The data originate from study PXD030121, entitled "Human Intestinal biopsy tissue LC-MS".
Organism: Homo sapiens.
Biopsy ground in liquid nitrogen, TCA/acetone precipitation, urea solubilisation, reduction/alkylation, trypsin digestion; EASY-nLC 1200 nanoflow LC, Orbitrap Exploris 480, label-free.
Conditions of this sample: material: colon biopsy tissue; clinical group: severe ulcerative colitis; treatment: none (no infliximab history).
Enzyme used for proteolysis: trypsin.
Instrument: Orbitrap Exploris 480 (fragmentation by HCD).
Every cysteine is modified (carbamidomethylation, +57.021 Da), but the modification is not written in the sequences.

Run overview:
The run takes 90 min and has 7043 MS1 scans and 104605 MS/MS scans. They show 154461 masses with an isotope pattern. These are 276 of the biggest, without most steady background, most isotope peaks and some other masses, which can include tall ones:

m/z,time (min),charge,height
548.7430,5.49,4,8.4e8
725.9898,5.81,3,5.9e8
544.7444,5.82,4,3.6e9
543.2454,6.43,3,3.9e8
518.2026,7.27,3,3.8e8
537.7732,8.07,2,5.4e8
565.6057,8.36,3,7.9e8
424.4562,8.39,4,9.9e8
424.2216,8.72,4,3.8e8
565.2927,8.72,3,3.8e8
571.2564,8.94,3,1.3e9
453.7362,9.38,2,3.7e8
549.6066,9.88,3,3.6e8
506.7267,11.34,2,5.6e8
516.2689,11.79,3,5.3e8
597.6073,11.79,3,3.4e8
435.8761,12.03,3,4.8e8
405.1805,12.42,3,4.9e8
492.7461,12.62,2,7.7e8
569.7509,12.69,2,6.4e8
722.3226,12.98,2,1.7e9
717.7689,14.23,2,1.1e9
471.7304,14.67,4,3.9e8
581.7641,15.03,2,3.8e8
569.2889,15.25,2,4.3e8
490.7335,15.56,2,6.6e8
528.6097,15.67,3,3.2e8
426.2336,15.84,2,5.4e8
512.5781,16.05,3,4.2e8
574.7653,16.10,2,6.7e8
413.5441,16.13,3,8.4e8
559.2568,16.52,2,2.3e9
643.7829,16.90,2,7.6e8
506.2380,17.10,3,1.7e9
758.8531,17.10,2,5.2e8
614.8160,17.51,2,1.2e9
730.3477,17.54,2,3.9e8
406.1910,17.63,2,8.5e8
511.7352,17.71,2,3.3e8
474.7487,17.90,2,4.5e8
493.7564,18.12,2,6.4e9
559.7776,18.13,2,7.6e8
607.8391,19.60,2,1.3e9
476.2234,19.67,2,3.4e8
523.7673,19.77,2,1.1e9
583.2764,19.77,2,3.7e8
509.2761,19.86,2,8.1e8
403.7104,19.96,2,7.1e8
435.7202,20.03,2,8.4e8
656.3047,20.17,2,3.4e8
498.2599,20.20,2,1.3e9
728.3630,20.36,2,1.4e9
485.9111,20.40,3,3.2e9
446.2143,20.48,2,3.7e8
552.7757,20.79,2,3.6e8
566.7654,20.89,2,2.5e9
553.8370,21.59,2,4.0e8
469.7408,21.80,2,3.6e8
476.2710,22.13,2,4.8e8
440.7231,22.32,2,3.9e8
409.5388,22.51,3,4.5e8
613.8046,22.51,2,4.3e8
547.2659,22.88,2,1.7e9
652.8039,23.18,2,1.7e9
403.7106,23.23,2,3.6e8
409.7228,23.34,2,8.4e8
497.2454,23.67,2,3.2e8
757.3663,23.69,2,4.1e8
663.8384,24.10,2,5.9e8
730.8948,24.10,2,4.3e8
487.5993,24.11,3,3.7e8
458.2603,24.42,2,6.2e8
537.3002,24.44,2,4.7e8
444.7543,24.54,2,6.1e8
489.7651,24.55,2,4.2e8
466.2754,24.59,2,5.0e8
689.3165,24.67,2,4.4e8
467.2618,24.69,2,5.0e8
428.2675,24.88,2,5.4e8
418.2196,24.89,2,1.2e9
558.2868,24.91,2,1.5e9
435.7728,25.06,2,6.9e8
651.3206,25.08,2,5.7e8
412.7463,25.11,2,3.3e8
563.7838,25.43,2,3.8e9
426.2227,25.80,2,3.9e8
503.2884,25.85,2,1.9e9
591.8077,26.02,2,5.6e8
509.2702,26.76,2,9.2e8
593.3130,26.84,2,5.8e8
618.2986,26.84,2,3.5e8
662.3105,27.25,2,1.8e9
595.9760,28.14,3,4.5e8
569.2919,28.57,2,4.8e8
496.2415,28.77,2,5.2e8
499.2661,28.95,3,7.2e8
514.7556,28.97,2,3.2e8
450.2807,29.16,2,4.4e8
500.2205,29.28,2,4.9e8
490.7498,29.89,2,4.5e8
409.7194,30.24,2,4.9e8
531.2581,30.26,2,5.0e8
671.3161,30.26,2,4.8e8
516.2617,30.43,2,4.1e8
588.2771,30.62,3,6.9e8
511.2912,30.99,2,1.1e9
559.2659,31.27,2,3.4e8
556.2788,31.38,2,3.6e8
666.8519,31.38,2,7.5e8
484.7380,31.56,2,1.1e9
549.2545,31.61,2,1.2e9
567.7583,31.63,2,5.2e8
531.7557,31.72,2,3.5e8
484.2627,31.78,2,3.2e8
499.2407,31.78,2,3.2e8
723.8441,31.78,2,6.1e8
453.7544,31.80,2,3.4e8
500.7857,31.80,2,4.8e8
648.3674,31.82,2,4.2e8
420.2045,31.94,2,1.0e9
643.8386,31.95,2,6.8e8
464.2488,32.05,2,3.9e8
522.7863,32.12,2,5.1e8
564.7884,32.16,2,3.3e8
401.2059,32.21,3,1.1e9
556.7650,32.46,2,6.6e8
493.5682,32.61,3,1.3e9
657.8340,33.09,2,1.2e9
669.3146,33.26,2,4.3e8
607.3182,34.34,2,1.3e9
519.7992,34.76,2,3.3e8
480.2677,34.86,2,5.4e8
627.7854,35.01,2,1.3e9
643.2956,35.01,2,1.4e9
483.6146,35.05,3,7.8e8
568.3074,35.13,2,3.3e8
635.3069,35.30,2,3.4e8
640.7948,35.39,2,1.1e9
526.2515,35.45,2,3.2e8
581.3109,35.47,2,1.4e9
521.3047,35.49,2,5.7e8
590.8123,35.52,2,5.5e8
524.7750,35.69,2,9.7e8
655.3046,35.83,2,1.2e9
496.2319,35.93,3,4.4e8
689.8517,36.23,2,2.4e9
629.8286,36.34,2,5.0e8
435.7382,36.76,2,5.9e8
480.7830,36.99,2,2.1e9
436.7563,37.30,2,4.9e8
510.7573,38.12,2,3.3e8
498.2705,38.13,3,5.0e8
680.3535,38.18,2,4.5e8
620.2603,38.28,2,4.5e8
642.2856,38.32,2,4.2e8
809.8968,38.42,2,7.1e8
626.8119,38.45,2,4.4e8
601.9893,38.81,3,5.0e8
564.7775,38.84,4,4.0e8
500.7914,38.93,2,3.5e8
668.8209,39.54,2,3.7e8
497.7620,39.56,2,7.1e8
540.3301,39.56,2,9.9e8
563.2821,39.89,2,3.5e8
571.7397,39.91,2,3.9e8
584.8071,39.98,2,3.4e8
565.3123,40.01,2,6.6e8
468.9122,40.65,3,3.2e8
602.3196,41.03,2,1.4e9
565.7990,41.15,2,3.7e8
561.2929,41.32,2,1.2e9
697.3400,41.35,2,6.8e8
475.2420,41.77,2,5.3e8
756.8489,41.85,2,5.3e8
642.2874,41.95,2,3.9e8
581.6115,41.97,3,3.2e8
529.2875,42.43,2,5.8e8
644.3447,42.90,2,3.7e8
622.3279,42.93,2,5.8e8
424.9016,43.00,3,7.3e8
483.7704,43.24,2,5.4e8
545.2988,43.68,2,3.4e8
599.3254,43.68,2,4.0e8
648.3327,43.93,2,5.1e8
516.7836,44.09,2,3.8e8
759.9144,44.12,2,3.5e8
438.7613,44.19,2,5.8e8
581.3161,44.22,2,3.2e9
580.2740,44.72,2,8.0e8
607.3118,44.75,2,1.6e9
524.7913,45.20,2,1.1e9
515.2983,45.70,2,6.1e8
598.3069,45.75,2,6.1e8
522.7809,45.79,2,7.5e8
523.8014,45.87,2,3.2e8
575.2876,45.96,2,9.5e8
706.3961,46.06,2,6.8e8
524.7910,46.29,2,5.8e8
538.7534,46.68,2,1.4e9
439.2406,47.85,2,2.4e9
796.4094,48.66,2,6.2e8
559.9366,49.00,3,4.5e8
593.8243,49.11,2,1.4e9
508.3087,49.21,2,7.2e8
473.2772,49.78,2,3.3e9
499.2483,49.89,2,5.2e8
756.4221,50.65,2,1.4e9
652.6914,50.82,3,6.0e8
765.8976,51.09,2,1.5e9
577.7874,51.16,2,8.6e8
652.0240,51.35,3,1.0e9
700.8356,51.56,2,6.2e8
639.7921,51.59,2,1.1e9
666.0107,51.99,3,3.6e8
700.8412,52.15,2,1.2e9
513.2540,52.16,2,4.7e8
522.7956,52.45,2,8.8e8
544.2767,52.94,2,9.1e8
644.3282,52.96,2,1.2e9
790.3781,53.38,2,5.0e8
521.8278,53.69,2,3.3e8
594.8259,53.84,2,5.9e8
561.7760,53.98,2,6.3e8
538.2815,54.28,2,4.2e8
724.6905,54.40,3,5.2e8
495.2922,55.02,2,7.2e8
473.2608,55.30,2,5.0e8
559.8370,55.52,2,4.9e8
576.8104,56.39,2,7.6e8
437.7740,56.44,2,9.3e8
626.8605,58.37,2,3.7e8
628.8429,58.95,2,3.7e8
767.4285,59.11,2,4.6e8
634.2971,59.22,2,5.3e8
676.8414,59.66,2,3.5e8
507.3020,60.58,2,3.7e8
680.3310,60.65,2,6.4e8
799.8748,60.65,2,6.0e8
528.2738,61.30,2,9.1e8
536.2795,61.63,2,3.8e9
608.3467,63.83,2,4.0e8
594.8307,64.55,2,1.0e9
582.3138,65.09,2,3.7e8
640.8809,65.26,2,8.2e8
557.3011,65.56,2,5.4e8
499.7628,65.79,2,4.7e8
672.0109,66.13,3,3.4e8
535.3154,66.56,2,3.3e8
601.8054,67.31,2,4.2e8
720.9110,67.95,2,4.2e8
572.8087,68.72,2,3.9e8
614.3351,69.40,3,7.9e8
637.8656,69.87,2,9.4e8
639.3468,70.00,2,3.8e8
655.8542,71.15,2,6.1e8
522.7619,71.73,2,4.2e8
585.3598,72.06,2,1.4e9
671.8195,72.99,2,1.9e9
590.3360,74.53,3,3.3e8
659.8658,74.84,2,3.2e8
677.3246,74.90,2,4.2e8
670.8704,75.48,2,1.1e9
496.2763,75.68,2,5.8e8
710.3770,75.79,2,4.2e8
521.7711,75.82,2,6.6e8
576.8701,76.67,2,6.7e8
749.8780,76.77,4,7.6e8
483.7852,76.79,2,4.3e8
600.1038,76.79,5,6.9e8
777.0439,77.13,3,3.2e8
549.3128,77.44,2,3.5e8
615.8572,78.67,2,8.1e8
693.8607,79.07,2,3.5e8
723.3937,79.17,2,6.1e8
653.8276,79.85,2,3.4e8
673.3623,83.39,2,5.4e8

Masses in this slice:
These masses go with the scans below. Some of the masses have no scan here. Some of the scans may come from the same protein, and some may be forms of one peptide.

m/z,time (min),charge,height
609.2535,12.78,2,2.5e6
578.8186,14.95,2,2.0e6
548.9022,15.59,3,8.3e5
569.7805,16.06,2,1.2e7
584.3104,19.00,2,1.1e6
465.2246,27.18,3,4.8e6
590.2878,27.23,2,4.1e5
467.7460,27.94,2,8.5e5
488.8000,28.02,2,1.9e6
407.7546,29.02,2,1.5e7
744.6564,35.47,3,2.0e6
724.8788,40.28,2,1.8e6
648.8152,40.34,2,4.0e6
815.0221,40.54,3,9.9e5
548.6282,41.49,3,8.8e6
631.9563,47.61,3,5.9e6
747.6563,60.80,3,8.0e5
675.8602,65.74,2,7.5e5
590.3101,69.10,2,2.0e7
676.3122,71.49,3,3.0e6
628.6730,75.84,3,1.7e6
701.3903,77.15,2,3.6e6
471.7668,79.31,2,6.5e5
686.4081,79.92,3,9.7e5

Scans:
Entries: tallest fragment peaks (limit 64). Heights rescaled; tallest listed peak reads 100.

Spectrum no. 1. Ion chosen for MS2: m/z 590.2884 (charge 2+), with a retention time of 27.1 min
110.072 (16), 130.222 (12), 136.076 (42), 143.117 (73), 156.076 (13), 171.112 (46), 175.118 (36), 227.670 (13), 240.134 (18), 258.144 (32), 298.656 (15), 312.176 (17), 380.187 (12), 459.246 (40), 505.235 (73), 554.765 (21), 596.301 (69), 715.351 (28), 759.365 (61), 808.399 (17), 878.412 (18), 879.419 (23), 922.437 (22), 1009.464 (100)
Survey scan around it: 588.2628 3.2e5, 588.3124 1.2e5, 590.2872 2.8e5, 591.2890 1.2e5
Ranked matches: {"AVSYYHFHR": "99%"}
Protein: Sulfotransferase 1A3 (SULT1A3, P0DMM9)
What each peak is: [(175.118, "y1+"), (312.176, "y2+"), (459.246, "y3+"), (596.301, "y4+"), (298.656, "y4++"), (759.365, "y5+"), (380.187, "y5++"), (922.437, "y6+"), (1009.464, "y7+"), (505.235, "y7++"), (554.765, "y8++"), (171.112, "b2+"), (258.144, "b3+"), (240.134, "b3-H2O+"), (143.117, "a2+"), (110.072, "imm(H)"), (136.076, "imm(Y)")]

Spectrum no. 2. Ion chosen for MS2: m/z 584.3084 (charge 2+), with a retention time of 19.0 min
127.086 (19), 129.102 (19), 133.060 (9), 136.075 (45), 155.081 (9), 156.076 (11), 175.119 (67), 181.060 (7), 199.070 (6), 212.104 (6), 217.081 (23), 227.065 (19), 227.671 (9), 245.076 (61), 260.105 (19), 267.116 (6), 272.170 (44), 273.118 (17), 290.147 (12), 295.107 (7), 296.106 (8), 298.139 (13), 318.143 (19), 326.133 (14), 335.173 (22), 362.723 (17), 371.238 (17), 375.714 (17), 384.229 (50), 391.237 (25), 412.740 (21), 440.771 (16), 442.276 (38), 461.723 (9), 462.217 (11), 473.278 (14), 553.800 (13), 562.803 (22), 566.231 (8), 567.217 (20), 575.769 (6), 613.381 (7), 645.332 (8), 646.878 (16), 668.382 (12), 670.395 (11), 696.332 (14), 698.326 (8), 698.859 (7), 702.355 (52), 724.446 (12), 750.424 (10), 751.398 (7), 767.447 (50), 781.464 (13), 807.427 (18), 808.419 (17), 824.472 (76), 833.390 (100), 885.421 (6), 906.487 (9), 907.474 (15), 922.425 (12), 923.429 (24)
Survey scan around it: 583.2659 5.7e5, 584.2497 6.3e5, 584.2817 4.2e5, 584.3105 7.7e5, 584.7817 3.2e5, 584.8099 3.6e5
Ranked matches: {"EDVGPGK[Carbamyl]AVPR": "90%"}
Protein: Aldo-keto reductase family 1 member A1 (AKR1A1, P14550)
What each peak is: [(175.119, "y1+"), (272.170, "y2+"), (371.238, "y3+"), (442.276, "y4+"), (613.381, "y5+"), (670.395, "y6+"), (767.447, "y7+"), (384.229, "y7++"), (824.472, "y8+"), (412.740, "y8++"), (245.076, "b2+"), (750.424, "y7-NH3+"), (375.714, "y7-NH3++"), (227.065, "b2-H2O+"), (326.133, "b3-H2O+"), (217.081, "a2+"), (127.086, "internal GP-CO"), (155.081, "internal GP"), (212.104, "internal GPG")]

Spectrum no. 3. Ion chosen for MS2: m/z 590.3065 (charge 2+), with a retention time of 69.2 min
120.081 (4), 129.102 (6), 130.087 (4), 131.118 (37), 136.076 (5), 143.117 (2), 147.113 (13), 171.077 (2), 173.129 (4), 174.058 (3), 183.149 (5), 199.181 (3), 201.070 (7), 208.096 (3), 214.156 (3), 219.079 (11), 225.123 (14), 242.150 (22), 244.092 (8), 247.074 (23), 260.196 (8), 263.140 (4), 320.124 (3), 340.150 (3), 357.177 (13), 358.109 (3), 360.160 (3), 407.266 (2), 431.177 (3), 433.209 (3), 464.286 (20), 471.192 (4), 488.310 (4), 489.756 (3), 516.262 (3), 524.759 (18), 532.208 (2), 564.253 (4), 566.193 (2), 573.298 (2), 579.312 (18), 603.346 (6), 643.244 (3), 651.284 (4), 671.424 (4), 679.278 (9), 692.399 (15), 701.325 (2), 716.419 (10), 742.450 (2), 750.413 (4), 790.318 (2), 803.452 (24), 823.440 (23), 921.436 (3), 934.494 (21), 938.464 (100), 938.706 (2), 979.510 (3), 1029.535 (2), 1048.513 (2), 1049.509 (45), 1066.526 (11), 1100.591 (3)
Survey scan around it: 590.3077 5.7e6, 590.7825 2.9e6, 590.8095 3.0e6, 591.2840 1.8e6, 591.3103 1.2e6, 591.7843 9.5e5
Ranked matches: {"LQDMLDGFIK": "99%"}
Protein: Eukaryotic translation initiation factor 5 (EIF5, P55010)
What each peak is: [(147.113, "y1+"), (260.196, "y2+"), (407.266, "y3+"), (464.286, "y4+"), (579.312, "y5+"), (692.399, "y6+"), (823.440, "y7+"), (938.464, "y8+"), (1066.526, "y9+"), (242.150, "b2+"), (357.177, "b3+"), (129.102, "y1-H2O+"), (130.087, "y1-NH3+"), (921.436, "y8-NH3+"), (1048.513, "y9-H2O+"), (1049.509, "y9-NH3+"), (524.759, "y9-H2O++"), (225.123, "b2-NH3+"), (340.150, "b3-NH3+"), (471.192, "b4-NH3+"), (214.156, "a2+"), (219.079, "internal DM-CO"), (244.092, "internal QD"), (247.074, "internal DM"), (320.124, "internal DGF"), (360.160, "internal DML"), (433.209, "internal LDGF"), (120.081, "imm(F)")]

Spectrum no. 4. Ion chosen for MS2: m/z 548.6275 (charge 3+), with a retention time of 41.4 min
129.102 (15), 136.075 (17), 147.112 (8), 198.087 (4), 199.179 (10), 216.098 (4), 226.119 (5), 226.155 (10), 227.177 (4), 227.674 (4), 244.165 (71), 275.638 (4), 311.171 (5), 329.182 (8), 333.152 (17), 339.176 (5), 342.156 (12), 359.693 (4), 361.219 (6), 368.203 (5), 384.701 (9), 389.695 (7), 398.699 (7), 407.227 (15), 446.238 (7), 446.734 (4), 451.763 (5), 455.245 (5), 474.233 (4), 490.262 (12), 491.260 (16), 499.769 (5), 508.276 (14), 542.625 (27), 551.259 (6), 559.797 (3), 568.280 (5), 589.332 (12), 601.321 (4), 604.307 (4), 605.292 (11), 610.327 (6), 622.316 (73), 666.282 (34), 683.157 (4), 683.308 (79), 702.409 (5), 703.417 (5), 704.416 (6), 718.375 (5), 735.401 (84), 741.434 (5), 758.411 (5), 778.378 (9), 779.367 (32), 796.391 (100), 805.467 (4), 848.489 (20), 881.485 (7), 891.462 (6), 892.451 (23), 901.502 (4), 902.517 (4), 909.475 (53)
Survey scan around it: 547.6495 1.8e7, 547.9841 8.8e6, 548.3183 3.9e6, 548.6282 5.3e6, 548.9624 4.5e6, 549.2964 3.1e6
Ranked matches: {"QARPDDLLINTYPK": "99%"}
Protein: Sulfotransferase 1A3 (SULT1A3, P0DMM9)
What each peak is: [(147.112, "y1+"), (244.165, "y2+"), (407.227, "y3+"), (508.276, "y4+"), (622.316, "y5+"), (735.401, "y6+"), (368.203, "y6++"), (848.489, "y7+"), (758.411, "y13++"), (568.280, "b5+"), (683.308, "b6+"), (342.156, "b6++"), (796.391, "b7+"), (398.699, "b7++"), (909.475, "b8+"), (455.245, "b8++"), (129.102, "y1-H2O+"), (226.155, "y2-H2O+"), (490.262, "y4-H2O+"), (604.307, "y5-H2O+"), (605.292, "y5-NH3+"), (718.375, "y6-NH3+"), (359.693, "y6-NH3++"), (339.176, "b3-NH3+"), (551.259, "b5-NH3+"), (275.638, "b5-H2O++"), (666.282, "b6-NH3+"), (333.152, "b6-H2O++"), (778.378, "b7-H2O+"), (779.367, "b7-NH3+"), (389.695, "b7-H2O++"), (891.462, "b8-H2O+"), (892.451, "b8-NH3+"), (446.238, "b8-H2O++"), (559.797, "b10-H2O++"), (610.327, "b11-H2O++"), (881.485, "a8+"), (542.625, "precursor-H2O+++"), (198.087, "internal NT-H2O"), (199.179, "internal LL-CO"), (216.098, "internal NT"), (227.177, "internal LL"), (311.171, "internal INT-H2O"), (329.182, "internal INT"), (136.075, "imm(Y)")]

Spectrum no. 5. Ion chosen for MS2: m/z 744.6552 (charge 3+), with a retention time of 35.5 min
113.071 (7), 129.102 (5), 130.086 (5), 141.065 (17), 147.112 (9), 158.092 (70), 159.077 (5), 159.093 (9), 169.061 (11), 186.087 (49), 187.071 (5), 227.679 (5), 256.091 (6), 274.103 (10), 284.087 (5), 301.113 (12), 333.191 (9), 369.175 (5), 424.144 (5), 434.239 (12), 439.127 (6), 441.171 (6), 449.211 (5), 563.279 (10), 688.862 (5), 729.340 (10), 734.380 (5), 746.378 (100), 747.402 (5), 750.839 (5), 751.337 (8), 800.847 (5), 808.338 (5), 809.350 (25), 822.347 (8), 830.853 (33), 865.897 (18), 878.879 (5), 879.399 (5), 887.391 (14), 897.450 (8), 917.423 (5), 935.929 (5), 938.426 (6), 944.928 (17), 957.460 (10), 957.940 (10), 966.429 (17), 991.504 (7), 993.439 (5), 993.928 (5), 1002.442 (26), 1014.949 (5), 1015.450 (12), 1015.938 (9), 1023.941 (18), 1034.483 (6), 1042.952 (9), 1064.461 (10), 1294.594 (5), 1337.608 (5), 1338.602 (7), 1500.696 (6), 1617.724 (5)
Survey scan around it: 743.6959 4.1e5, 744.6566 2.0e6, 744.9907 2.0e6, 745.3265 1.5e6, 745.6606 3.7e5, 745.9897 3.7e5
Ranked matches: {"NADGTICYDSTHYK[Carbamyl]ETWK": "90%"}
Protein: Aldo-keto reductase family 1 member A1 (AKR1A1, P14550)
What each peak is: [(147.112, "y1+"), (333.191, "y2+"), (434.239, "y3+"), (563.279, "y4+"), (734.380, "y5+"), (897.450, "y6+"), (1337.608, "y10+"), (750.839, "y11++"), (830.853, "y12++"), (887.391, "y13++"), (966.429, "y15++"), (1023.941, "y16++"), (186.087, "b2+"), (301.113, "b3+"), (129.102, "y1-H2O+"), (130.086, "y1-NH3+"), (822.347, "y12-NH3++"), (878.879, "y13-NH3++"), (169.061, "b2-NH3+"), (284.087, "b3-NH3+"), (441.171, "b5-H2O+"), (158.092, "a2+"), (141.065, "internal GT-H2O"), (159.077, "internal GT"), (187.071, "internal AD"), (256.091, "internal DGT-H2O"), (274.103, "internal DGT"), (439.127, "internal CYD"), (159.093, "imm(W)"), (751.337, "y11++ 13C"), (1338.602, "y10+ 13C")]

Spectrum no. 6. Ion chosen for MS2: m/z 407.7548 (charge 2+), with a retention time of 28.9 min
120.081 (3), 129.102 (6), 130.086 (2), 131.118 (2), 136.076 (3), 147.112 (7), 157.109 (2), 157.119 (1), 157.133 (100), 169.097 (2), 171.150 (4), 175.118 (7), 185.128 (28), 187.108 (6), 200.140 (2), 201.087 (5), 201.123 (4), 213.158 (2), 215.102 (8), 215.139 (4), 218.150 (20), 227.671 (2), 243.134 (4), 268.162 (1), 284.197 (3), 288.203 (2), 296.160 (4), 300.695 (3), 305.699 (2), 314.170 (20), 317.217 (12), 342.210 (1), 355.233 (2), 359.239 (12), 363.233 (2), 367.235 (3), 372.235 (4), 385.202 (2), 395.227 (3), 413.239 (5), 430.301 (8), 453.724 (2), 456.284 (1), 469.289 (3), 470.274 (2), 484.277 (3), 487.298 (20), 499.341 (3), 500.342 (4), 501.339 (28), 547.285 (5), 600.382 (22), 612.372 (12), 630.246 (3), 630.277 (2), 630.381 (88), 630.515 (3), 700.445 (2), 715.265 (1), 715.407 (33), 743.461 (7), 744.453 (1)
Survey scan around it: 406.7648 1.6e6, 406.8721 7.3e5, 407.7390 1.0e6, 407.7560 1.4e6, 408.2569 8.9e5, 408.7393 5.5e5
Ranked matches: {"ALEALVAK": "99%"}
Protein: Aldo-keto reductase family 1 member A1 (AKR1A1, P14550)
What each peak is: [(147.112, "y1+"), (218.150, "y2+"), (317.217, "y3+"), (430.301, "y4+"), (501.339, "y5+"), (630.381, "y6+"), (743.461, "y7+"), (372.235, "y7++"), (185.128, "b2+"), (314.170, "b3+"), (129.102, "y1-H2O+"), (130.086, "y1-NH3+"), (200.140, "y2-H2O+"), (201.123, "y2-NH3+"), (612.372, "y6-H2O+"), (363.233, "y7-H2O++"), (296.160, "b3-H2O+"), (157.133, "a2+"), (201.087, "internal EA"), (213.158, "internal LV"), (215.139, "internal LE-CO"), (243.134, "internal LE"), (284.197, "internal ALV"), (355.233, "internal ALVA"), (413.239, "internal EALV")]
Likely co-fragmented peptide: VDIQALR (2+), giving y1+ 175.118, b2+ 215.102, y2+ 288.203, y3+ 359.239, y4+ 487.298, y5+ 600.382, y6+ 715.407

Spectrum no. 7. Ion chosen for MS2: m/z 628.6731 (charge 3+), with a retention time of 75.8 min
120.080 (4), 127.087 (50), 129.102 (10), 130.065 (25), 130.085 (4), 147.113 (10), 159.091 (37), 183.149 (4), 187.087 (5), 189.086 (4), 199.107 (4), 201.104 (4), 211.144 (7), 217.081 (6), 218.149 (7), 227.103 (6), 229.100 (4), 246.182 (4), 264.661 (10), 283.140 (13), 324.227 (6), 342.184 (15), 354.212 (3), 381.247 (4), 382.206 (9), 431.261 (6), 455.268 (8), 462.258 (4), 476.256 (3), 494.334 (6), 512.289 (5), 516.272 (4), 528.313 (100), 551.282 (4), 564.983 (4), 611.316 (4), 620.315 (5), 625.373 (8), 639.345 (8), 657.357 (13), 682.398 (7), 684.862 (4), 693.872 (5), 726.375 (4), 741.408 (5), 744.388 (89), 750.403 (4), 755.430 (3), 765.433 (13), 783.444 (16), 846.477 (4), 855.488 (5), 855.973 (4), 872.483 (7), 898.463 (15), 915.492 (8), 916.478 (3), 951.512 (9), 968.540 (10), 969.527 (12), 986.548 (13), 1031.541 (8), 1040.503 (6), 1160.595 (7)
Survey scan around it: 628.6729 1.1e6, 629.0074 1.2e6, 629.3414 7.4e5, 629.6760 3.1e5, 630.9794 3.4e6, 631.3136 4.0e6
Ranked matches: {"MPLIGLGTWK[Carbamyl]SEPGQVK": "90%"}
Protein: Aldo-keto reductase family 1 member A1 (AKR1A1, P14550)
What each peak is: [(147.113, "y1+"), (246.182, "y2+"), (431.261, "y4+"), (528.313, "y5+"), (264.661, "y5++"), (657.357, "y6+"), (744.388, "y7+"), (915.492, "y8+"), (551.282, "y9++"), (229.100, "b2+"), (342.184, "b3+"), (455.268, "b4+"), (512.289, "b5+"), (625.373, "b6+"), (682.398, "b7+"), (783.444, "b8+"), (969.527, "b9+"), (129.102, "y1-H2O+"), (130.085, "y1-NH3+"), (639.345, "y6-H2O+"), (726.375, "y7-H2O+"), (898.463, "y8-NH3+"), (765.433, "b8-H2O+"), (951.512, "b9-H2O+"), (201.104, "a2+"), (183.149, "internal PL-CO"), (189.086, "internal SE-CO"), (199.107, "internal EP-CO"), (211.144, "internal PL"), (217.081, "internal SE"), (227.103, "internal EP"), (283.140, "internal PGQ"), (324.227, "internal PLI"), (381.247, "internal PLIG"), (382.206, "internal PGQV"), (494.334, "internal PLIGL"), (159.091, "imm(W)")]

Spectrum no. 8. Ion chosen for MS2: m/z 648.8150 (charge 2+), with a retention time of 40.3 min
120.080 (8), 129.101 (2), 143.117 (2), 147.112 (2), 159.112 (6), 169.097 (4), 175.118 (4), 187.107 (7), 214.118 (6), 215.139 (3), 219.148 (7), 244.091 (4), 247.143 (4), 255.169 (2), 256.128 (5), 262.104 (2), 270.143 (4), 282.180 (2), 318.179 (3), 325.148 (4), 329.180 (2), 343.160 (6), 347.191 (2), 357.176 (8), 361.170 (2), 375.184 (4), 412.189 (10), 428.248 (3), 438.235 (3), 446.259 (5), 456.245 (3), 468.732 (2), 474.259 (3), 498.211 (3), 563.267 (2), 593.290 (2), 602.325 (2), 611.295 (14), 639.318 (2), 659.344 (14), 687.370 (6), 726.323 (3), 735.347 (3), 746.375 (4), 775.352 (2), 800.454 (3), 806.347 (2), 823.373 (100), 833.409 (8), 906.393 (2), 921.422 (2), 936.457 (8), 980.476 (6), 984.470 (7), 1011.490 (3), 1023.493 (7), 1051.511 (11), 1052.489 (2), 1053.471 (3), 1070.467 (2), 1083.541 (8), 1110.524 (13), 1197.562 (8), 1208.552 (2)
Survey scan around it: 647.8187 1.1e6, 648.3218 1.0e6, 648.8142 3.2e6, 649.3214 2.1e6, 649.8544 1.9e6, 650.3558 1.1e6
Ranked matches: {"VSSSLPDICYR": "99%"}
Protein: CCHC-type zinc finger nucleic acid binding protein (CNBP, P62633)
What each peak is: [(175.118, "y1+"), (498.211, "y3+"), (611.295, "y4+"), (726.323, "y5+"), (823.373, "y6+"), (412.189, "y6++"), (936.457, "y7+"), (468.732, "y7++"), (1023.493, "y8+"), (1110.524, "y9+"), (1197.562, "y10+"), (187.107, "b2+"), (361.170, "b4+"), (474.259, "b5+"), (806.347, "y6-NH3+"), (169.097, "b2-H2O+"), (256.128, "b3-H2O+"), (343.160, "b4-H2O+"), (456.245, "b5-H2O+"), (159.112, "a2+"), (446.259, "a5+"), (244.091, "internal SSS-H2O"), (262.104, "internal SSS"), (375.184, "internal SSSL")]

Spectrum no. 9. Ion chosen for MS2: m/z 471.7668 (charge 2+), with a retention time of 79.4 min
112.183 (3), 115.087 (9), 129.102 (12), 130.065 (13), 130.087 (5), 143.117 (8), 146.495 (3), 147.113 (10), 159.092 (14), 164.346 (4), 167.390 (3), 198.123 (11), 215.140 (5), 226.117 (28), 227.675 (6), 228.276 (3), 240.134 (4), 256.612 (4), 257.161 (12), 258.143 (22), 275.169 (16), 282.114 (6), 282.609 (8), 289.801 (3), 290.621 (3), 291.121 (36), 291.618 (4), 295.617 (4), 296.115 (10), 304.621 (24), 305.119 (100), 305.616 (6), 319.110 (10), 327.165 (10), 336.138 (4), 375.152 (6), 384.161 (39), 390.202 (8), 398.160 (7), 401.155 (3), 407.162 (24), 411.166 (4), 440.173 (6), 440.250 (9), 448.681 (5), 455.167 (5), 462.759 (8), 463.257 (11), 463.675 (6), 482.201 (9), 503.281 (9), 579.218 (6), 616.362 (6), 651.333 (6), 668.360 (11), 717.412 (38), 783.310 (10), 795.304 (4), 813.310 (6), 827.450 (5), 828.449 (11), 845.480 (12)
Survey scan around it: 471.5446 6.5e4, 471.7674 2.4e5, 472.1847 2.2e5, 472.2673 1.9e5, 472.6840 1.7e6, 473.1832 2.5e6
Ranked matches: {"PQTLLDQK": "99%"}
Protein: Sulfotransferase 1A3 (SULT1A3, P0DMM9) (or a close relative)
What each peak is: [(147.113, "y1+"), (275.169, "y2+"), (390.202, "y3+"), (503.281, "y4+"), (616.362, "y5+"), (717.412, "y6+"), (845.480, "y7+"), (226.117, "b2+"), (327.165, "b3+"), (440.250, "b4+"), (668.360, "b6+"), (129.102, "y1-H2O+"), (130.087, "y1-NH3+"), (257.161, "y2-H2O+"), (258.143, "y2-NH3+"), (827.450, "y7-H2O+"), (828.449, "y7-NH3+"), (651.333, "b6-NH3+"), (198.123, "a2+"), (462.759, "precursor-H2O++"), (463.257, "precursor-NH3++")]

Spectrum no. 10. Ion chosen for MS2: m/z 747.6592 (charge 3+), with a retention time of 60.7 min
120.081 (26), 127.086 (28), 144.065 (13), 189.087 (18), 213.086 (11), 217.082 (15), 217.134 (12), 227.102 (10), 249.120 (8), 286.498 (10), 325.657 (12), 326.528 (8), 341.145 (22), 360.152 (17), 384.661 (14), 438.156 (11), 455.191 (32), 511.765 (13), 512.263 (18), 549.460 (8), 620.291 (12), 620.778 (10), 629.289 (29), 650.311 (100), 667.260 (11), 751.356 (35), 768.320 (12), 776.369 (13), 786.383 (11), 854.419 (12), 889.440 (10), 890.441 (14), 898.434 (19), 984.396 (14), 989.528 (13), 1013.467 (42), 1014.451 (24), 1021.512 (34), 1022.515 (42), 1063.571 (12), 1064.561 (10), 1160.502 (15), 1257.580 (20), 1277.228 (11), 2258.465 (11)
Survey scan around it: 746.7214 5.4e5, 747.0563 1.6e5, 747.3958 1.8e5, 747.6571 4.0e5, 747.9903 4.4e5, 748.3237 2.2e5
Ranked matches: {"DTPENNPDTPFDFTPENYK": "90%"}
Protein: NADH dehydrogenase [ubiquinone] flavoprotein 2, mitochondrial (NDUFV2, P19404)
What each peak is: [(650.311, "y5+"), (325.657, "y5++"), (751.356, "y6+"), (898.434, "y7+"), (1013.467, "y8+"), (1257.580, "y10+"), (629.289, "y10++"), (217.082, "b2+"), (768.320, "b7+"), (984.396, "b9+"), (620.291, "y10-H2O++"), (620.778, "y10-NH3++"), (189.087, "a2+"), (213.086, "internal PD"), (227.102, "internal PE"), (341.145, "internal PEN"), (455.191, "internal PENN"), (120.081, "imm(F)")]

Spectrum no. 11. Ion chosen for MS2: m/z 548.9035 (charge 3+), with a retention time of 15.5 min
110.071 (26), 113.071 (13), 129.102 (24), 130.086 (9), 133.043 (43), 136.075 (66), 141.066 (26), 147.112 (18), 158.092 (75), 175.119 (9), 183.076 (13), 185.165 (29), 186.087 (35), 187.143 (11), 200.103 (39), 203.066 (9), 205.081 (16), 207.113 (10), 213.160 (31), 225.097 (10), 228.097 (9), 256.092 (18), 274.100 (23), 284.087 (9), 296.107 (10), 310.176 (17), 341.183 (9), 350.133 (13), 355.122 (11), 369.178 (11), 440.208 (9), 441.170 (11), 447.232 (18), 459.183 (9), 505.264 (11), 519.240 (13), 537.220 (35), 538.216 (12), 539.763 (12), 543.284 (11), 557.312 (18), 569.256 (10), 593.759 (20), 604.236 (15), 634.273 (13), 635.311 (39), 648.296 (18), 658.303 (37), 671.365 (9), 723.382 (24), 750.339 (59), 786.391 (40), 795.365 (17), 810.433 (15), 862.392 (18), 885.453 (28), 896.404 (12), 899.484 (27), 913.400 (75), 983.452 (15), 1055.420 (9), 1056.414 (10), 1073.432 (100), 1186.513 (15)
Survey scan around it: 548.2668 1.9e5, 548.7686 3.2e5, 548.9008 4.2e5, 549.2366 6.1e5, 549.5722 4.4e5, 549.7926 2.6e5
Against scan 5, this peptide measures about 587.26 Da lighter. Shared peaks include scan 5's b2+ and y1+. Shifted by that mass, divided by the ion's charge: that scan's y10+ to 750.339 (y6+ here), y12++ to 537.220 (y8++ here), y13++ to 593.759 (y9++ here).
Ranked matches: {"NADGTICYDSTHYK": "99%"}
Protein: Aldo-keto reductase family 1 member A1 (AKR1A1, P14550)
What each peak is: [(147.112, "y1+"), (310.176, "y2+"), (447.232, "y3+"), (635.311, "y5+"), (750.339, "y6+"), (913.400, "y7+"), (1073.432, "y8+"), (537.220, "y8++"), (1186.513, "y9+"), (593.759, "y9++"), (186.087, "b2+"), (459.183, "b5+"), (129.102, "y1-H2O+"), (130.086, "y1-NH3+"), (1055.420, "y8-H2O+"), (1056.414, "y8-NH3+"), (284.087, "b3-NH3+"), (441.170, "b5-H2O+"), (158.092, "a2+"), (203.066, "internal DS"), (256.092, "internal DGT-H2O"), (274.100, "internal DGT"), (110.071, "imm(H)"), (133.043, "imm(C(cam))"), (136.075, "imm(Y)")]

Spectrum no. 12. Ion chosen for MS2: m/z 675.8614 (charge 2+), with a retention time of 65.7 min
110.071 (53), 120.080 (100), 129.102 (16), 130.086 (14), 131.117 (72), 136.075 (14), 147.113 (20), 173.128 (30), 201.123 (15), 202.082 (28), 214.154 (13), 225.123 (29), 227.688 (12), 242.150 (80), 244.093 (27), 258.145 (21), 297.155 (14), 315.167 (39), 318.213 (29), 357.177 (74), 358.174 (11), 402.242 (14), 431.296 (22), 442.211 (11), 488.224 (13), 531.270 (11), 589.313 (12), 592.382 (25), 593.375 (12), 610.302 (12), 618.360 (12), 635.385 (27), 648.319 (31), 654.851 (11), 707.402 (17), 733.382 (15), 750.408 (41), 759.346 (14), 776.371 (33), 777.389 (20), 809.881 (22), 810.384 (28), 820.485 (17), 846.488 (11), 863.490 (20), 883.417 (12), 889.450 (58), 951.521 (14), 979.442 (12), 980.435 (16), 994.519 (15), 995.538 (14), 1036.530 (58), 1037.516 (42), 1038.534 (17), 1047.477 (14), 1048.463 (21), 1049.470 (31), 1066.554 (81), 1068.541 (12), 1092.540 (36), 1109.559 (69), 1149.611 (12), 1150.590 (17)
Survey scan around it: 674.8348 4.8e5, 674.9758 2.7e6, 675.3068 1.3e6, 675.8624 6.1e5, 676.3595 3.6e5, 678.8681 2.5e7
Relative to scan 3, the neutral mass is about 171.11 Da heavier. Recurring here: scan 3's b2+, b3+ and y1+. Moved by the same mass: that scan's y2+ to 431.296 (y3+ here), y4+ to 635.385 (y5+ here), y5+ to 750.408 (y6+ here), y6+ to 863.490 (y7+ here), y8+ to 1109.559 (y9+ here).
Ranked matches: {"LQDMLDGFIK[Carbamyl]K": "90%"}
Protein: Eukaryotic translation initiation factor 5 (EIF5, P55010)
What each peak is: [(147.113, "y1+"), (318.213, "y2+"), (431.296, "y3+"), (635.385, "y5+"), (750.408, "y6+"), (863.490, "y7+"), (994.519, "y8+"), (1109.559, "y9+"), (242.150, "b2+"), (357.177, "b3+"), (488.224, "b4+"), (129.102, "y1-H2O+"), (130.086, "y1-NH3+"), (618.360, "y5-NH3+"), (733.382, "y6-NH3+"), (1092.540, "y9-NH3+"), (610.302, "y10-H2O++"), (225.123, "b2-NH3+"), (214.154, "a2+"), (120.080, "imm(F)")]

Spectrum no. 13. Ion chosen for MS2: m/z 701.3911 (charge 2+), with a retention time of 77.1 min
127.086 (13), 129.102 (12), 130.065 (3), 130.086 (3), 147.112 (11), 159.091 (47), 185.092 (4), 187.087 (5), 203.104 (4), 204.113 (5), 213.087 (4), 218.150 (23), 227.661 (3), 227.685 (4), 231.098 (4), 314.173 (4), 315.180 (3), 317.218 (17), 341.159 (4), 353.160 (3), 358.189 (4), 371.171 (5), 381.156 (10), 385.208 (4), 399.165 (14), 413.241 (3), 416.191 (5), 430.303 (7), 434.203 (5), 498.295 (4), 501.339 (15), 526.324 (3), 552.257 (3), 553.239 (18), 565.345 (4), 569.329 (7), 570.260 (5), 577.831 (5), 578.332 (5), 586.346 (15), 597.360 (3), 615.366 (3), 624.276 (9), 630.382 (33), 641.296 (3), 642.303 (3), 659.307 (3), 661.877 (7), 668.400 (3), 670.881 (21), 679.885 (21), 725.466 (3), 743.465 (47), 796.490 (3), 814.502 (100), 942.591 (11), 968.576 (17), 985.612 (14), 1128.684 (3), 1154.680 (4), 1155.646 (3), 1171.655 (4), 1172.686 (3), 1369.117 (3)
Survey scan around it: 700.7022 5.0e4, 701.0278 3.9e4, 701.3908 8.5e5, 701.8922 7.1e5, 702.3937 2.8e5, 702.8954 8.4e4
Against scan 6, this peptide measures about 587.27 Da heavier. Recurring here: scan 6's y1+, y2+, y3+, y4+, y5+, y6+ and y7+.
Ranked matches: {"ETWK[Carbamyl]ALEALVAK": "90%"}
Protein: Aldo-keto reductase family 1 member A1 (AKR1A1, P14550)
What each peak is: [(147.112, "y1+"), (218.150, "y2+"), (317.218, "y3+"), (430.303, "y4+"), (501.339, "y5+"), (630.382, "y6+"), (743.465, "y7+"), (814.502, "y8+"), (985.612, "y9+"), (586.346, "y10++"), (231.098, "b2+"), (129.102, "y1-H2O+"), (130.086, "y1-NH3+"), (796.490, "y8-H2O+"), (968.576, "y9-NH3+"), (577.831, "y10-NH3++"), (213.087, "b2-H2O+"), (399.165, "b3-H2O+"), (203.104, "a2+"), (314.173, "internal ALE"), (358.189, "internal WK[Carbamyl]"), (385.208, "internal ALEA"), (413.241, "internal EALV"), (159.091, "imm(W)"), (578.332, "y10-NH3++ 13C")]

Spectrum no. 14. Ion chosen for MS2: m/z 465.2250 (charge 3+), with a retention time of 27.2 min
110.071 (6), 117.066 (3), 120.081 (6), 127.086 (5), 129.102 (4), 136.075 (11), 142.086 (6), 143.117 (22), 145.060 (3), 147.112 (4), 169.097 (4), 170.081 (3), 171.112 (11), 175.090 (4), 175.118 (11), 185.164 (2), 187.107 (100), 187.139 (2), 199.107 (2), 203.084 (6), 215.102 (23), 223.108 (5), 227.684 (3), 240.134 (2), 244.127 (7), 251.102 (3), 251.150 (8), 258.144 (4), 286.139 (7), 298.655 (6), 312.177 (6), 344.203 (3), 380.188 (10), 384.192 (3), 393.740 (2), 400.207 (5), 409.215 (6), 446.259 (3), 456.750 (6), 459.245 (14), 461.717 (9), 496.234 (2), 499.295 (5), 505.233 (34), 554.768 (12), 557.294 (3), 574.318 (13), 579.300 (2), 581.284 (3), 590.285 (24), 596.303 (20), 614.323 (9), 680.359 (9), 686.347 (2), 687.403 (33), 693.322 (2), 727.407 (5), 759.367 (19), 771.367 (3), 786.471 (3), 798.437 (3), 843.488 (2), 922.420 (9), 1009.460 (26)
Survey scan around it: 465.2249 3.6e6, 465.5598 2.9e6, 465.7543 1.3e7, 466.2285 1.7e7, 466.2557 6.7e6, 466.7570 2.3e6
Relative to scan 1, this peptide measures about 214.09 Da heavier. Shared peaks include that scan's y4+, y4++, y5+, y5++, y6+, y7+, y7++ and y8++.
Ranked matches: {"DVAVSYYHFHR": "99%"}
Protein: Sulfotransferase 1A3 (SULT1A3, P0DMM9)
What each peak is: [(175.118, "y1+"), (312.177, "y2+"), (459.245, "y3+"), (596.303, "y4+"), (298.655, "y4++"), (759.367, "y5+"), (380.188, "y5++"), (922.420, "y6+"), (461.717, "y6++"), (1009.460, "y7+"), (505.233, "y7++"), (554.768, "y8++"), (590.285, "y9++"), (215.102, "b2+"), (286.139, "b3+"), (496.234, "y7-H2O++"), (581.284, "y9-H2O++"), (187.107, "a2+"), (258.144, "a3+"), (143.117, "internal VA-CO"), (171.112, "internal VA"), (223.108, "internal SY-CO"), (251.102, "internal SY"), (110.071, "imm(H)"), (120.081, "imm(F)"), (136.075, "imm(Y)")]

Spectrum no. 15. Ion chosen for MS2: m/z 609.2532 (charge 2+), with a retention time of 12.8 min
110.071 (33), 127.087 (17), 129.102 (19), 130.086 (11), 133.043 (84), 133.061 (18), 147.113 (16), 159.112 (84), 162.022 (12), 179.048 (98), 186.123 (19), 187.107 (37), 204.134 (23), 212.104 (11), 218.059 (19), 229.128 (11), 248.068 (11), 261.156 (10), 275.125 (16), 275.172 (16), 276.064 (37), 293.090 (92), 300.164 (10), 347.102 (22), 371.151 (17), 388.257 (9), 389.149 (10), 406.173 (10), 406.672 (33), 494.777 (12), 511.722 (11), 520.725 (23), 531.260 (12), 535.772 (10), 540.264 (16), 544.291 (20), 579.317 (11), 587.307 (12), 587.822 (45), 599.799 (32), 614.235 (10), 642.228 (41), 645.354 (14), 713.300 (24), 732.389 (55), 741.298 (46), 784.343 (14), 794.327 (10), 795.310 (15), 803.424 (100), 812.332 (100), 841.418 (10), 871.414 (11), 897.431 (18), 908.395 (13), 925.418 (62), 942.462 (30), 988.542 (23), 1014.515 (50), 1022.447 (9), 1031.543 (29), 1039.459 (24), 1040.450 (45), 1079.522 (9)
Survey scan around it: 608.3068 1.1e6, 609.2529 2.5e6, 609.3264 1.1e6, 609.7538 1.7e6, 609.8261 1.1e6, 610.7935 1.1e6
Ranked matches: {"CGETGHVAINC": "99%"}
Protein: CCHC-type zinc finger nucleic acid binding protein (CNBP, P62633)
What each peak is: [(179.048, "y1+"), (293.090, "y2+"), (406.173, "y3+"), (871.414, "y8+"), (218.059, "b2+"), (347.102, "b3+"), (642.228, "b6+"), (741.298, "b7+"), (371.151, "b7++"), (812.332, "b8+"), (406.672, "b8++"), (925.418, "b9+"), (1039.459, "b10+"), (276.064, "y2-NH3+"), (389.149, "y3-NH3+"), (1040.450, "y10-NH3+"), (520.725, "y10-NH3++"), (794.327, "b8-H2O+"), (511.722, "b10-NH3++"), (133.043, "a1+"), (614.235, "a6+"), (713.300, "a7+"), (784.343, "a8+"), (110.071, "imm(H)")]

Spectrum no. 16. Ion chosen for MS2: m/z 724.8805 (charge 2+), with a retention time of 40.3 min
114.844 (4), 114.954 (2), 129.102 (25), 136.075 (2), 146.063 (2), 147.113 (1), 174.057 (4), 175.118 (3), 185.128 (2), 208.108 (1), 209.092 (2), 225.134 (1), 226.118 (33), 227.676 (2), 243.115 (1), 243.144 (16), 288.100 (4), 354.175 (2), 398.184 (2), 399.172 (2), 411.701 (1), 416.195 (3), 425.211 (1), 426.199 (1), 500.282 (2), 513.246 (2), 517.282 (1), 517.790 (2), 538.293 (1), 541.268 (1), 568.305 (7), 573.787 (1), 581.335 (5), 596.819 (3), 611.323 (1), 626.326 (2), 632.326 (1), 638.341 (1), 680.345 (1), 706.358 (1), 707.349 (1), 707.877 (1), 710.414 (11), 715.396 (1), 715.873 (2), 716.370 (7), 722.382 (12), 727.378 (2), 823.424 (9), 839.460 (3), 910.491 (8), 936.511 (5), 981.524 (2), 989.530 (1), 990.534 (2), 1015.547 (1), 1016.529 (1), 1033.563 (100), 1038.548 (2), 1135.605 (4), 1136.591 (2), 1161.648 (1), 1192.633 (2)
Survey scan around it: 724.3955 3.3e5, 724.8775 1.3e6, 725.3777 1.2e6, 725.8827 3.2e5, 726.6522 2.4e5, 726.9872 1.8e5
Ranked matches: {"[Acetyl]-MNKPITPSTYVR": "99%"}
Protein: Interleukin-1 receptor-associated kinase 4 (IRAK4, Q9NWZ3)
What each peak is: [(175.118, "y1+"), (538.293, "y4+"), (722.382, "y6+"), (823.424, "y7+"), (936.511, "y8+"), (1033.563, "y9+"), (517.282, "y9++"), (1161.648, "y10+"), (581.335, "y10++"), (174.057, "b1+"), (288.100, "b2+"), (416.195, "b3+"), (513.246, "b4+"), (626.326, "b5+"), (727.378, "b6+"), (1015.547, "y9-H2O+"), (1016.529, "y9-NH3+"), (398.184, "b3-H2O+"), (399.172, "b3-NH3+"), (146.063, "a1+"), (715.873, "precursor-H2O++"), (716.370, "precursor-NH3++"), (243.144, "internal NK"), (136.075, "imm(Y)")]

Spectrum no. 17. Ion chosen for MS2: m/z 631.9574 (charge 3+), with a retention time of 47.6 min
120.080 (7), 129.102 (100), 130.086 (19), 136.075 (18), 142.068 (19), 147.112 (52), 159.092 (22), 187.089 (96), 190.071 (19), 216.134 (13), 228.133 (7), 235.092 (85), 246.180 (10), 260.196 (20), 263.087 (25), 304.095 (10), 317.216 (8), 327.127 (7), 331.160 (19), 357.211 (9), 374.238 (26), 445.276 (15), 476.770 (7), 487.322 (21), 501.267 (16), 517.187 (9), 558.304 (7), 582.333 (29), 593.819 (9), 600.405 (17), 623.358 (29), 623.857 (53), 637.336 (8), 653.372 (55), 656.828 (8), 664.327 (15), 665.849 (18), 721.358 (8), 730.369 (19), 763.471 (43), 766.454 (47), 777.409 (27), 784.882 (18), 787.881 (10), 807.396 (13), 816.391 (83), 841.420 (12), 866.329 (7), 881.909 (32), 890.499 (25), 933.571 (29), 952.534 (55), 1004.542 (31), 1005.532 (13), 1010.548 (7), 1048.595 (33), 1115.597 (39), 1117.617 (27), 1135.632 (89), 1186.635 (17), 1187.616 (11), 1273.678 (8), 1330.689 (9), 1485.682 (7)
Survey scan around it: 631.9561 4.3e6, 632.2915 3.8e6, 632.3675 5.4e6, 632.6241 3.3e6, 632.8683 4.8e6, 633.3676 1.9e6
Ranked matches: {"MMGDEGSAYWIAHQAVK": "99%"}
Protein: N-acetyl-D-glucosamine kinase (NAGK, Q9UJ70)
What each peak is: [(147.112, "y1+"), (246.180, "y2+"), (317.216, "y3+"), (445.276, "y4+"), (582.333, "y5+"), (653.372, "y6+"), (766.454, "y7+"), (952.534, "y8+"), (476.770, "y8++"), (1115.597, "y9+"), (558.304, "y9++"), (1186.635, "y10+"), (593.819, "y10++"), (637.336, "y11++"), (1330.689, "y12+"), (665.849, "y12++"), (730.369, "y13++"), (787.881, "y14++"), (816.391, "y15++"), (881.909, "y16++"), (263.087, "b2+"), (129.102, "y1-H2O+"), (130.086, "y1-NH3+"), (721.358, "y13-H2O++"), (235.092, "a2+"), (304.095, "internal MGD"), (136.075, "imm(Y)"), (159.092, "imm(W)")]

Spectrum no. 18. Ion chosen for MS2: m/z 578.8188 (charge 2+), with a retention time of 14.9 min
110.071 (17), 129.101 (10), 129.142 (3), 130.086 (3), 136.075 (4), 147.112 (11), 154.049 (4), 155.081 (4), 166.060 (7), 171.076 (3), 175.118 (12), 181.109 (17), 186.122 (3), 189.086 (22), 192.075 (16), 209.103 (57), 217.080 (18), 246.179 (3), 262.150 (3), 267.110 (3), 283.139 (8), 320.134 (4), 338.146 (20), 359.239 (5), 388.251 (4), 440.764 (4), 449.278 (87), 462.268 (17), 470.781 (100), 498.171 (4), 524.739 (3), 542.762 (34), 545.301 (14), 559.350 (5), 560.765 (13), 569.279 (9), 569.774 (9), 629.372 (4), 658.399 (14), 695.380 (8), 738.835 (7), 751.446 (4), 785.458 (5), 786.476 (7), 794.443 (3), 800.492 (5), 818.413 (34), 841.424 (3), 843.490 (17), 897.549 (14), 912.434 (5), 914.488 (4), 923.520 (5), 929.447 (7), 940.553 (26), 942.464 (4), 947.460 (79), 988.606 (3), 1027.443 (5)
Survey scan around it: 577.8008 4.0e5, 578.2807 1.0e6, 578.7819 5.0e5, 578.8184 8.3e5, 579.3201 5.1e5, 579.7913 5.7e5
Ranked matches: {"SEPGQVK[Carbamyl]AAVK": "90%"}
Protein: Aldo-keto reductase family 1 member A1 (AKR1A1, P14550)
What each peak is: [(147.112, "y1+"), (246.179, "y2+"), (388.251, "y4+"), (559.350, "y5+"), (786.476, "y7+"), (843.490, "y8+"), (940.553, "y9+"), (470.781, "y9++"), (217.080, "b2+"), (129.101, "y1-H2O+"), (130.086, "y1-NH3+"), (923.520, "y9-NH3+"), (462.268, "y9-NH3++"), (189.086, "a2+"), (283.139, "internal PGQ")]

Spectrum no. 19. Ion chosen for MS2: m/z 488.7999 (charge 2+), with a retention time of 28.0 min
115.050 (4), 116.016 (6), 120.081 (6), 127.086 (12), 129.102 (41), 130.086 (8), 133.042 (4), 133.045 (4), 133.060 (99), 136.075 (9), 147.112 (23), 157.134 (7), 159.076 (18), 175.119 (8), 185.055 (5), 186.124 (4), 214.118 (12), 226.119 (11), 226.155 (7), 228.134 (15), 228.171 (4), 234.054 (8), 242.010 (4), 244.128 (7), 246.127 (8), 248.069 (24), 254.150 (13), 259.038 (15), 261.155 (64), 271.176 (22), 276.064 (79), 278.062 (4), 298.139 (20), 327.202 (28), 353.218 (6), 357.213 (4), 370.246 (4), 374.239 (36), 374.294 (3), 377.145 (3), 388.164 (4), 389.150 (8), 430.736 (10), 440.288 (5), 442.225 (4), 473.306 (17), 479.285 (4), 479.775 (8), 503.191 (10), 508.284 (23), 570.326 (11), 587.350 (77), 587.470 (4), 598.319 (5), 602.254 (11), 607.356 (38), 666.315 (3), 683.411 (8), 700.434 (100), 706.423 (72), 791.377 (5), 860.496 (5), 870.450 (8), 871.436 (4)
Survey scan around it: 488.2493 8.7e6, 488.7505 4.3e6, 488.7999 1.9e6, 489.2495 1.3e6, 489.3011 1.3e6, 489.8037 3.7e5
Ranked matches: {"VK[Carbamyl]VVYVAR": "90%"}
Protein: Sulfotransferase 1A3 (SULT1A3, P0DMM9) (or a close relative)
What each peak is: [(175.119, "y1+"), (508.284, "y4+"), (607.356, "y5+"), (706.423, "y6+"), (271.176, "b2+"), (370.246, "b3+"), (860.496, "y7-NH3+"), (254.150, "b2-NH3+"), (353.218, "b3-NH3+"), (226.155, "b4-H2O++"), (136.075, "imm(Y)")]

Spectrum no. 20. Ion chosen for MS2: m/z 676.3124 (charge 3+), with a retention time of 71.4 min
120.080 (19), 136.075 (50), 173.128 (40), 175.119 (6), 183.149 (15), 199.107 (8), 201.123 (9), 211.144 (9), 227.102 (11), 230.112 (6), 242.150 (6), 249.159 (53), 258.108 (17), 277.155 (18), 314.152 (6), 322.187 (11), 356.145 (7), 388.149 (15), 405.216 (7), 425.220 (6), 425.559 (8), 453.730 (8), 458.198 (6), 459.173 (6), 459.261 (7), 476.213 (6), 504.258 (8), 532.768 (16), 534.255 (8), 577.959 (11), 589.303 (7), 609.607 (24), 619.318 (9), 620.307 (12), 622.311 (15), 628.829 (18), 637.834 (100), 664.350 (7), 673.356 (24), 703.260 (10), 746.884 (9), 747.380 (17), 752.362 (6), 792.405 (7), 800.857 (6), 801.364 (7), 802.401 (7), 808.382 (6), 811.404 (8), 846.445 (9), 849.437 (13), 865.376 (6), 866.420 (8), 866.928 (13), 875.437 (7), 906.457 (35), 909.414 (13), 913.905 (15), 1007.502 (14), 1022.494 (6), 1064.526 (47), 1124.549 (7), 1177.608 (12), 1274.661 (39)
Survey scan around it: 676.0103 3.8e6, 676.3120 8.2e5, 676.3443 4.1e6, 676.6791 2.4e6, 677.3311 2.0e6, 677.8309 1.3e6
Ranked matches: {"SLPEETMDFMVQHTSFK": "99%"}
Protein: Sulfotransferase 1A3 (SULT1A3, P0DMM9)
What each peak is: [(619.318, "y5+"), (747.380, "y6+"), (846.445, "y7+"), (1124.549, "y9+"), (800.857, "y13++"), (865.376, "y14++"), (913.905, "y15++"), (609.607, "y15+++"), (201.123, "b2+"), (277.155, "y2-NH3+"), (173.128, "a2+"), (120.080, "imm(F)"), (801.364, "y13++ 13C")]

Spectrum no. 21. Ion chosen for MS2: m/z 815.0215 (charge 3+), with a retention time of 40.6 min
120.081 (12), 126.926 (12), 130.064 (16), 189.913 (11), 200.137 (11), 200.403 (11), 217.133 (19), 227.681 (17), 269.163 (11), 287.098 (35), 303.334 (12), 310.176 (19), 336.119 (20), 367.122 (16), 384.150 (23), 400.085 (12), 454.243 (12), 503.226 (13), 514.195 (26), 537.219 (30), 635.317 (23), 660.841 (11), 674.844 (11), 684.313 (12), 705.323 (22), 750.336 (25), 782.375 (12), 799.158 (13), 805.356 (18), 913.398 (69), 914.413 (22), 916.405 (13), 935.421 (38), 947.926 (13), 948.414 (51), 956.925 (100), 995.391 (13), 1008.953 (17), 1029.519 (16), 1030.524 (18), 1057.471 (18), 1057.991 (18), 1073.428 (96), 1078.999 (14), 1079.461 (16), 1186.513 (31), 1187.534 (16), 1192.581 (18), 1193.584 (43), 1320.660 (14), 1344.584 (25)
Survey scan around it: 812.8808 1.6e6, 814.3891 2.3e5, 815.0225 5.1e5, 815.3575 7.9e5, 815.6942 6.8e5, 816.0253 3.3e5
Relative to scan 11, this peptide measures about 798.35 Da heavier. Recurring here: that scan's y2+, y5+, y6+, y7+, y8+, y8++ and y9+.
Ranked matches: {"GDNPFPK[Carbamyl]NADGTICYDSTHYK": "85%"}
Protein: Aldo-keto reductase family 1 member A1 (AKR1A1, P14550)
What each peak is: [(310.176, "y2+"), (635.317, "y5+"), (750.336, "y6+"), (913.398, "y7+"), (1073.428, "y8+"), (537.219, "y8++"), (1186.513, "y9+"), (1344.584, "y11+"), (956.925, "y16++"), (1078.999, "y18++"), (287.098, "b3+"), (384.150, "b4+"), (947.926, "y16-H2O++"), (367.122, "b4-NH3+"), (514.195, "b5-NH3+"), (120.081, "imm(F)")]

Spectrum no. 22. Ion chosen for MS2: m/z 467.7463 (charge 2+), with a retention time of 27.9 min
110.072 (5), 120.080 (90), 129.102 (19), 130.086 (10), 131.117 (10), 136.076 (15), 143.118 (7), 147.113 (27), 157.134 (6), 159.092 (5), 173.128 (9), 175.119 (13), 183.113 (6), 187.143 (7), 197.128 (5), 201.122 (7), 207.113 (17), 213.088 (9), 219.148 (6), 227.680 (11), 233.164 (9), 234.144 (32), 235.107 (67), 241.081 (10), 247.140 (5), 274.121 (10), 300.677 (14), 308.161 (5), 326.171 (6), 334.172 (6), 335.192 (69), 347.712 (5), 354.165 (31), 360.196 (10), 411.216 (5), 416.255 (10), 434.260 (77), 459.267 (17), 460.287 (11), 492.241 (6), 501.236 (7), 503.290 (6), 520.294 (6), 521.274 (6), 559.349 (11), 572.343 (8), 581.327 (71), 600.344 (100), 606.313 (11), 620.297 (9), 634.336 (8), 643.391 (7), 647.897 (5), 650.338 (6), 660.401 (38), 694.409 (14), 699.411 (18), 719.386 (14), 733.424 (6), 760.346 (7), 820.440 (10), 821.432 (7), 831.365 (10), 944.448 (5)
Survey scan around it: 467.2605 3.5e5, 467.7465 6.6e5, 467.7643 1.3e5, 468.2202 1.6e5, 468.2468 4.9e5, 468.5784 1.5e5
Ranked matches: {"[Glu->pyro-Glu]-EELFVTSK": "75%"}
Protein: Aldo-keto reductase family 1 member A1 (AKR1A1, P14550), if the peptide is right
What each peak is: [(147.113, "y1+"), (234.144, "y2+"), (335.192, "y3+"), (434.260, "y4+"), (581.327, "y5+"), (694.409, "y6+"), (347.712, "y6++"), (241.081, "b2+"), (354.165, "b3+"), (501.236, "b4+"), (129.102, "y1-H2O+"), (130.086, "y1-NH3+"), (416.255, "y4-H2O+"), (213.088, "a2+"), (326.171, "a3+"), (173.128, "internal VT-CO"), (183.113, "internal VT-H2O"), (201.122, "internal VT"), (120.080, "imm(F)")]

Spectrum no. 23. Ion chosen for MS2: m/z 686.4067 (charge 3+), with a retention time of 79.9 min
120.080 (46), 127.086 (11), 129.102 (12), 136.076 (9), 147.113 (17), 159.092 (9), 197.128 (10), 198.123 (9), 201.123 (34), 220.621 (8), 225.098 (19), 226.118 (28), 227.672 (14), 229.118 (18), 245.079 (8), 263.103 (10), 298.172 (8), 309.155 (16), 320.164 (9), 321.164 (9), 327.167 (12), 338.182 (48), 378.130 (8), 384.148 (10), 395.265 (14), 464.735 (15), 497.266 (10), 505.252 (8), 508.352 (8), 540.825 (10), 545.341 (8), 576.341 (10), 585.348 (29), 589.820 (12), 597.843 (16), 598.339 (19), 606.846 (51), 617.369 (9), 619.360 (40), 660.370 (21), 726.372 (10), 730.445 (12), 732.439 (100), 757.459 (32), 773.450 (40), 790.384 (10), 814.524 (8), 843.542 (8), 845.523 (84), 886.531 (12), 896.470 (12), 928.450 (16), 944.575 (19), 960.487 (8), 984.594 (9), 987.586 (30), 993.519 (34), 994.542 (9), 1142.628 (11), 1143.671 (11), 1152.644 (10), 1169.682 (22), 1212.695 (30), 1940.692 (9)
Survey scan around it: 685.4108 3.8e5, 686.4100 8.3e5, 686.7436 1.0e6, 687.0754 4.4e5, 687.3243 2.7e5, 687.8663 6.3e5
Ranked matches: {"SHLPLALLPQTLLDQK[Carbamyl]VK": "90%"}
Protein: Sulfotransferase 1A3 (SULT1A3, P0DMM9)
What each peak is: [(147.113, "y1+"), (545.341, "y4+"), (660.370, "y5+"), (773.450, "y6+"), (886.531, "y7+"), (987.586, "y8+"), (1212.695, "y10+"), (606.846, "y10++"), (225.098, "b2+"), (338.182, "b3+"), (619.360, "b6+"), (732.439, "b7+"), (845.523, "b8+"), (129.102, "y1-H2O+"), (597.843, "y10-H2O++"), (598.339, "y10-NH3++"), (198.123, "internal PQ-CO"), (201.123, "internal LD-CO"), (226.118, "internal PQ"), (229.118, "internal LD"), (309.155, "internal PQT-H2O"), (327.167, "internal PQT"), (395.265, "internal LPLA"), (508.352, "internal PLALL")]

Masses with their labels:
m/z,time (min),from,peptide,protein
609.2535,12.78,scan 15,CGETGHVAINC,CNBP
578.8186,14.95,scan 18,SEPGQVK[Carbamyl]AAVK,AKR1A1
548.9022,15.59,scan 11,NADGTICYDSTHYK,AKR1A1
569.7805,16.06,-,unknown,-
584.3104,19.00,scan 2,EDVGPGK[Carbamyl]AVPR,AKR1A1
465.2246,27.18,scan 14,DVAVSYYHFHR,SULT1A3
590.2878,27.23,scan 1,AVSYYHFHR,SULT1A3
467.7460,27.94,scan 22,[Glu->pyro-Glu]-EELFVTSK (uncertain),"AKR1A1, if the peptide is right"
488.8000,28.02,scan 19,VK[Carbamyl]VVYVAR,SULT1A3 (or a close relative)
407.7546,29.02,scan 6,ALEALVAK,AKR1A1
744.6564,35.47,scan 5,NADGTICYDSTHYK[Carbamyl]ETWK,AKR1A1
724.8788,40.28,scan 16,[Acetyl]-MNKPITPSTYVR,IRAK4
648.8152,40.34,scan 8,VSSSLPDICYR,CNBP
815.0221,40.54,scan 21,GDNPFPK[Carbamyl]NADGTICYDSTHYK,AKR1A1
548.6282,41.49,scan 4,QARPDDLLINTYPK,SULT1A3
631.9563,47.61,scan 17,MMGDEGSAYWIAHQAVK,NAGK
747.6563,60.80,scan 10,DTPENNPDTPFDFTPENYK,NDUFV2
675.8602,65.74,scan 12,LQDMLDGFIK[Carbamyl]K,EIF5
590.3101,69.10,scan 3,LQDMLDGFIK,EIF5
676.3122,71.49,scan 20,SLPEETMDFMVQHTSFK,SULT1A3
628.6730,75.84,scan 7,MPLIGLGTWK[Carbamyl]SEPGQVK,AKR1A1
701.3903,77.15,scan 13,ETWK[Carbamyl]ALEALVAK,AKR1A1
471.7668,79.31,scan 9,PQTLLDQK,SULT1A3 (or a close relative)
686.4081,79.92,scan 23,SHLPLALLPQTLLDQK[Carbamyl]VK,SULT1A3

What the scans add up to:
- Scans 1, 4, 9, 14, 19, 20 and 23: 7 peptides of Sulfotransferase 1A3 (SULT1A3, P0DMM9). These scans cover residues 35-48, 107-130, 134-144 and 214-230 of its 295 residues. 2 of the peptides could also come from a close relative.
- Scans 2, 5, 6, 7, 11, 13, 18 and 21: 8 peptides of Aldo-keto reductase family 1 member A1 (AKR1A1, P14550). These scans cover residues 14-34, 62-72 and 121-153 of its 325 residues. Scan 22 may belong here too.
- Scans 3 and 12: 2 peptides of Eukaryotic translation initiation factor 5 (EIF5, P55010). These scans cover residues 85-95 of its 431 residues.
- Scans 8 and 15: 2 peptides of CCHC-type zinc finger nucleic acid binding protein (CNBP, P62633). These scans cover residues 46-56 and 140-150 of its 177 residues.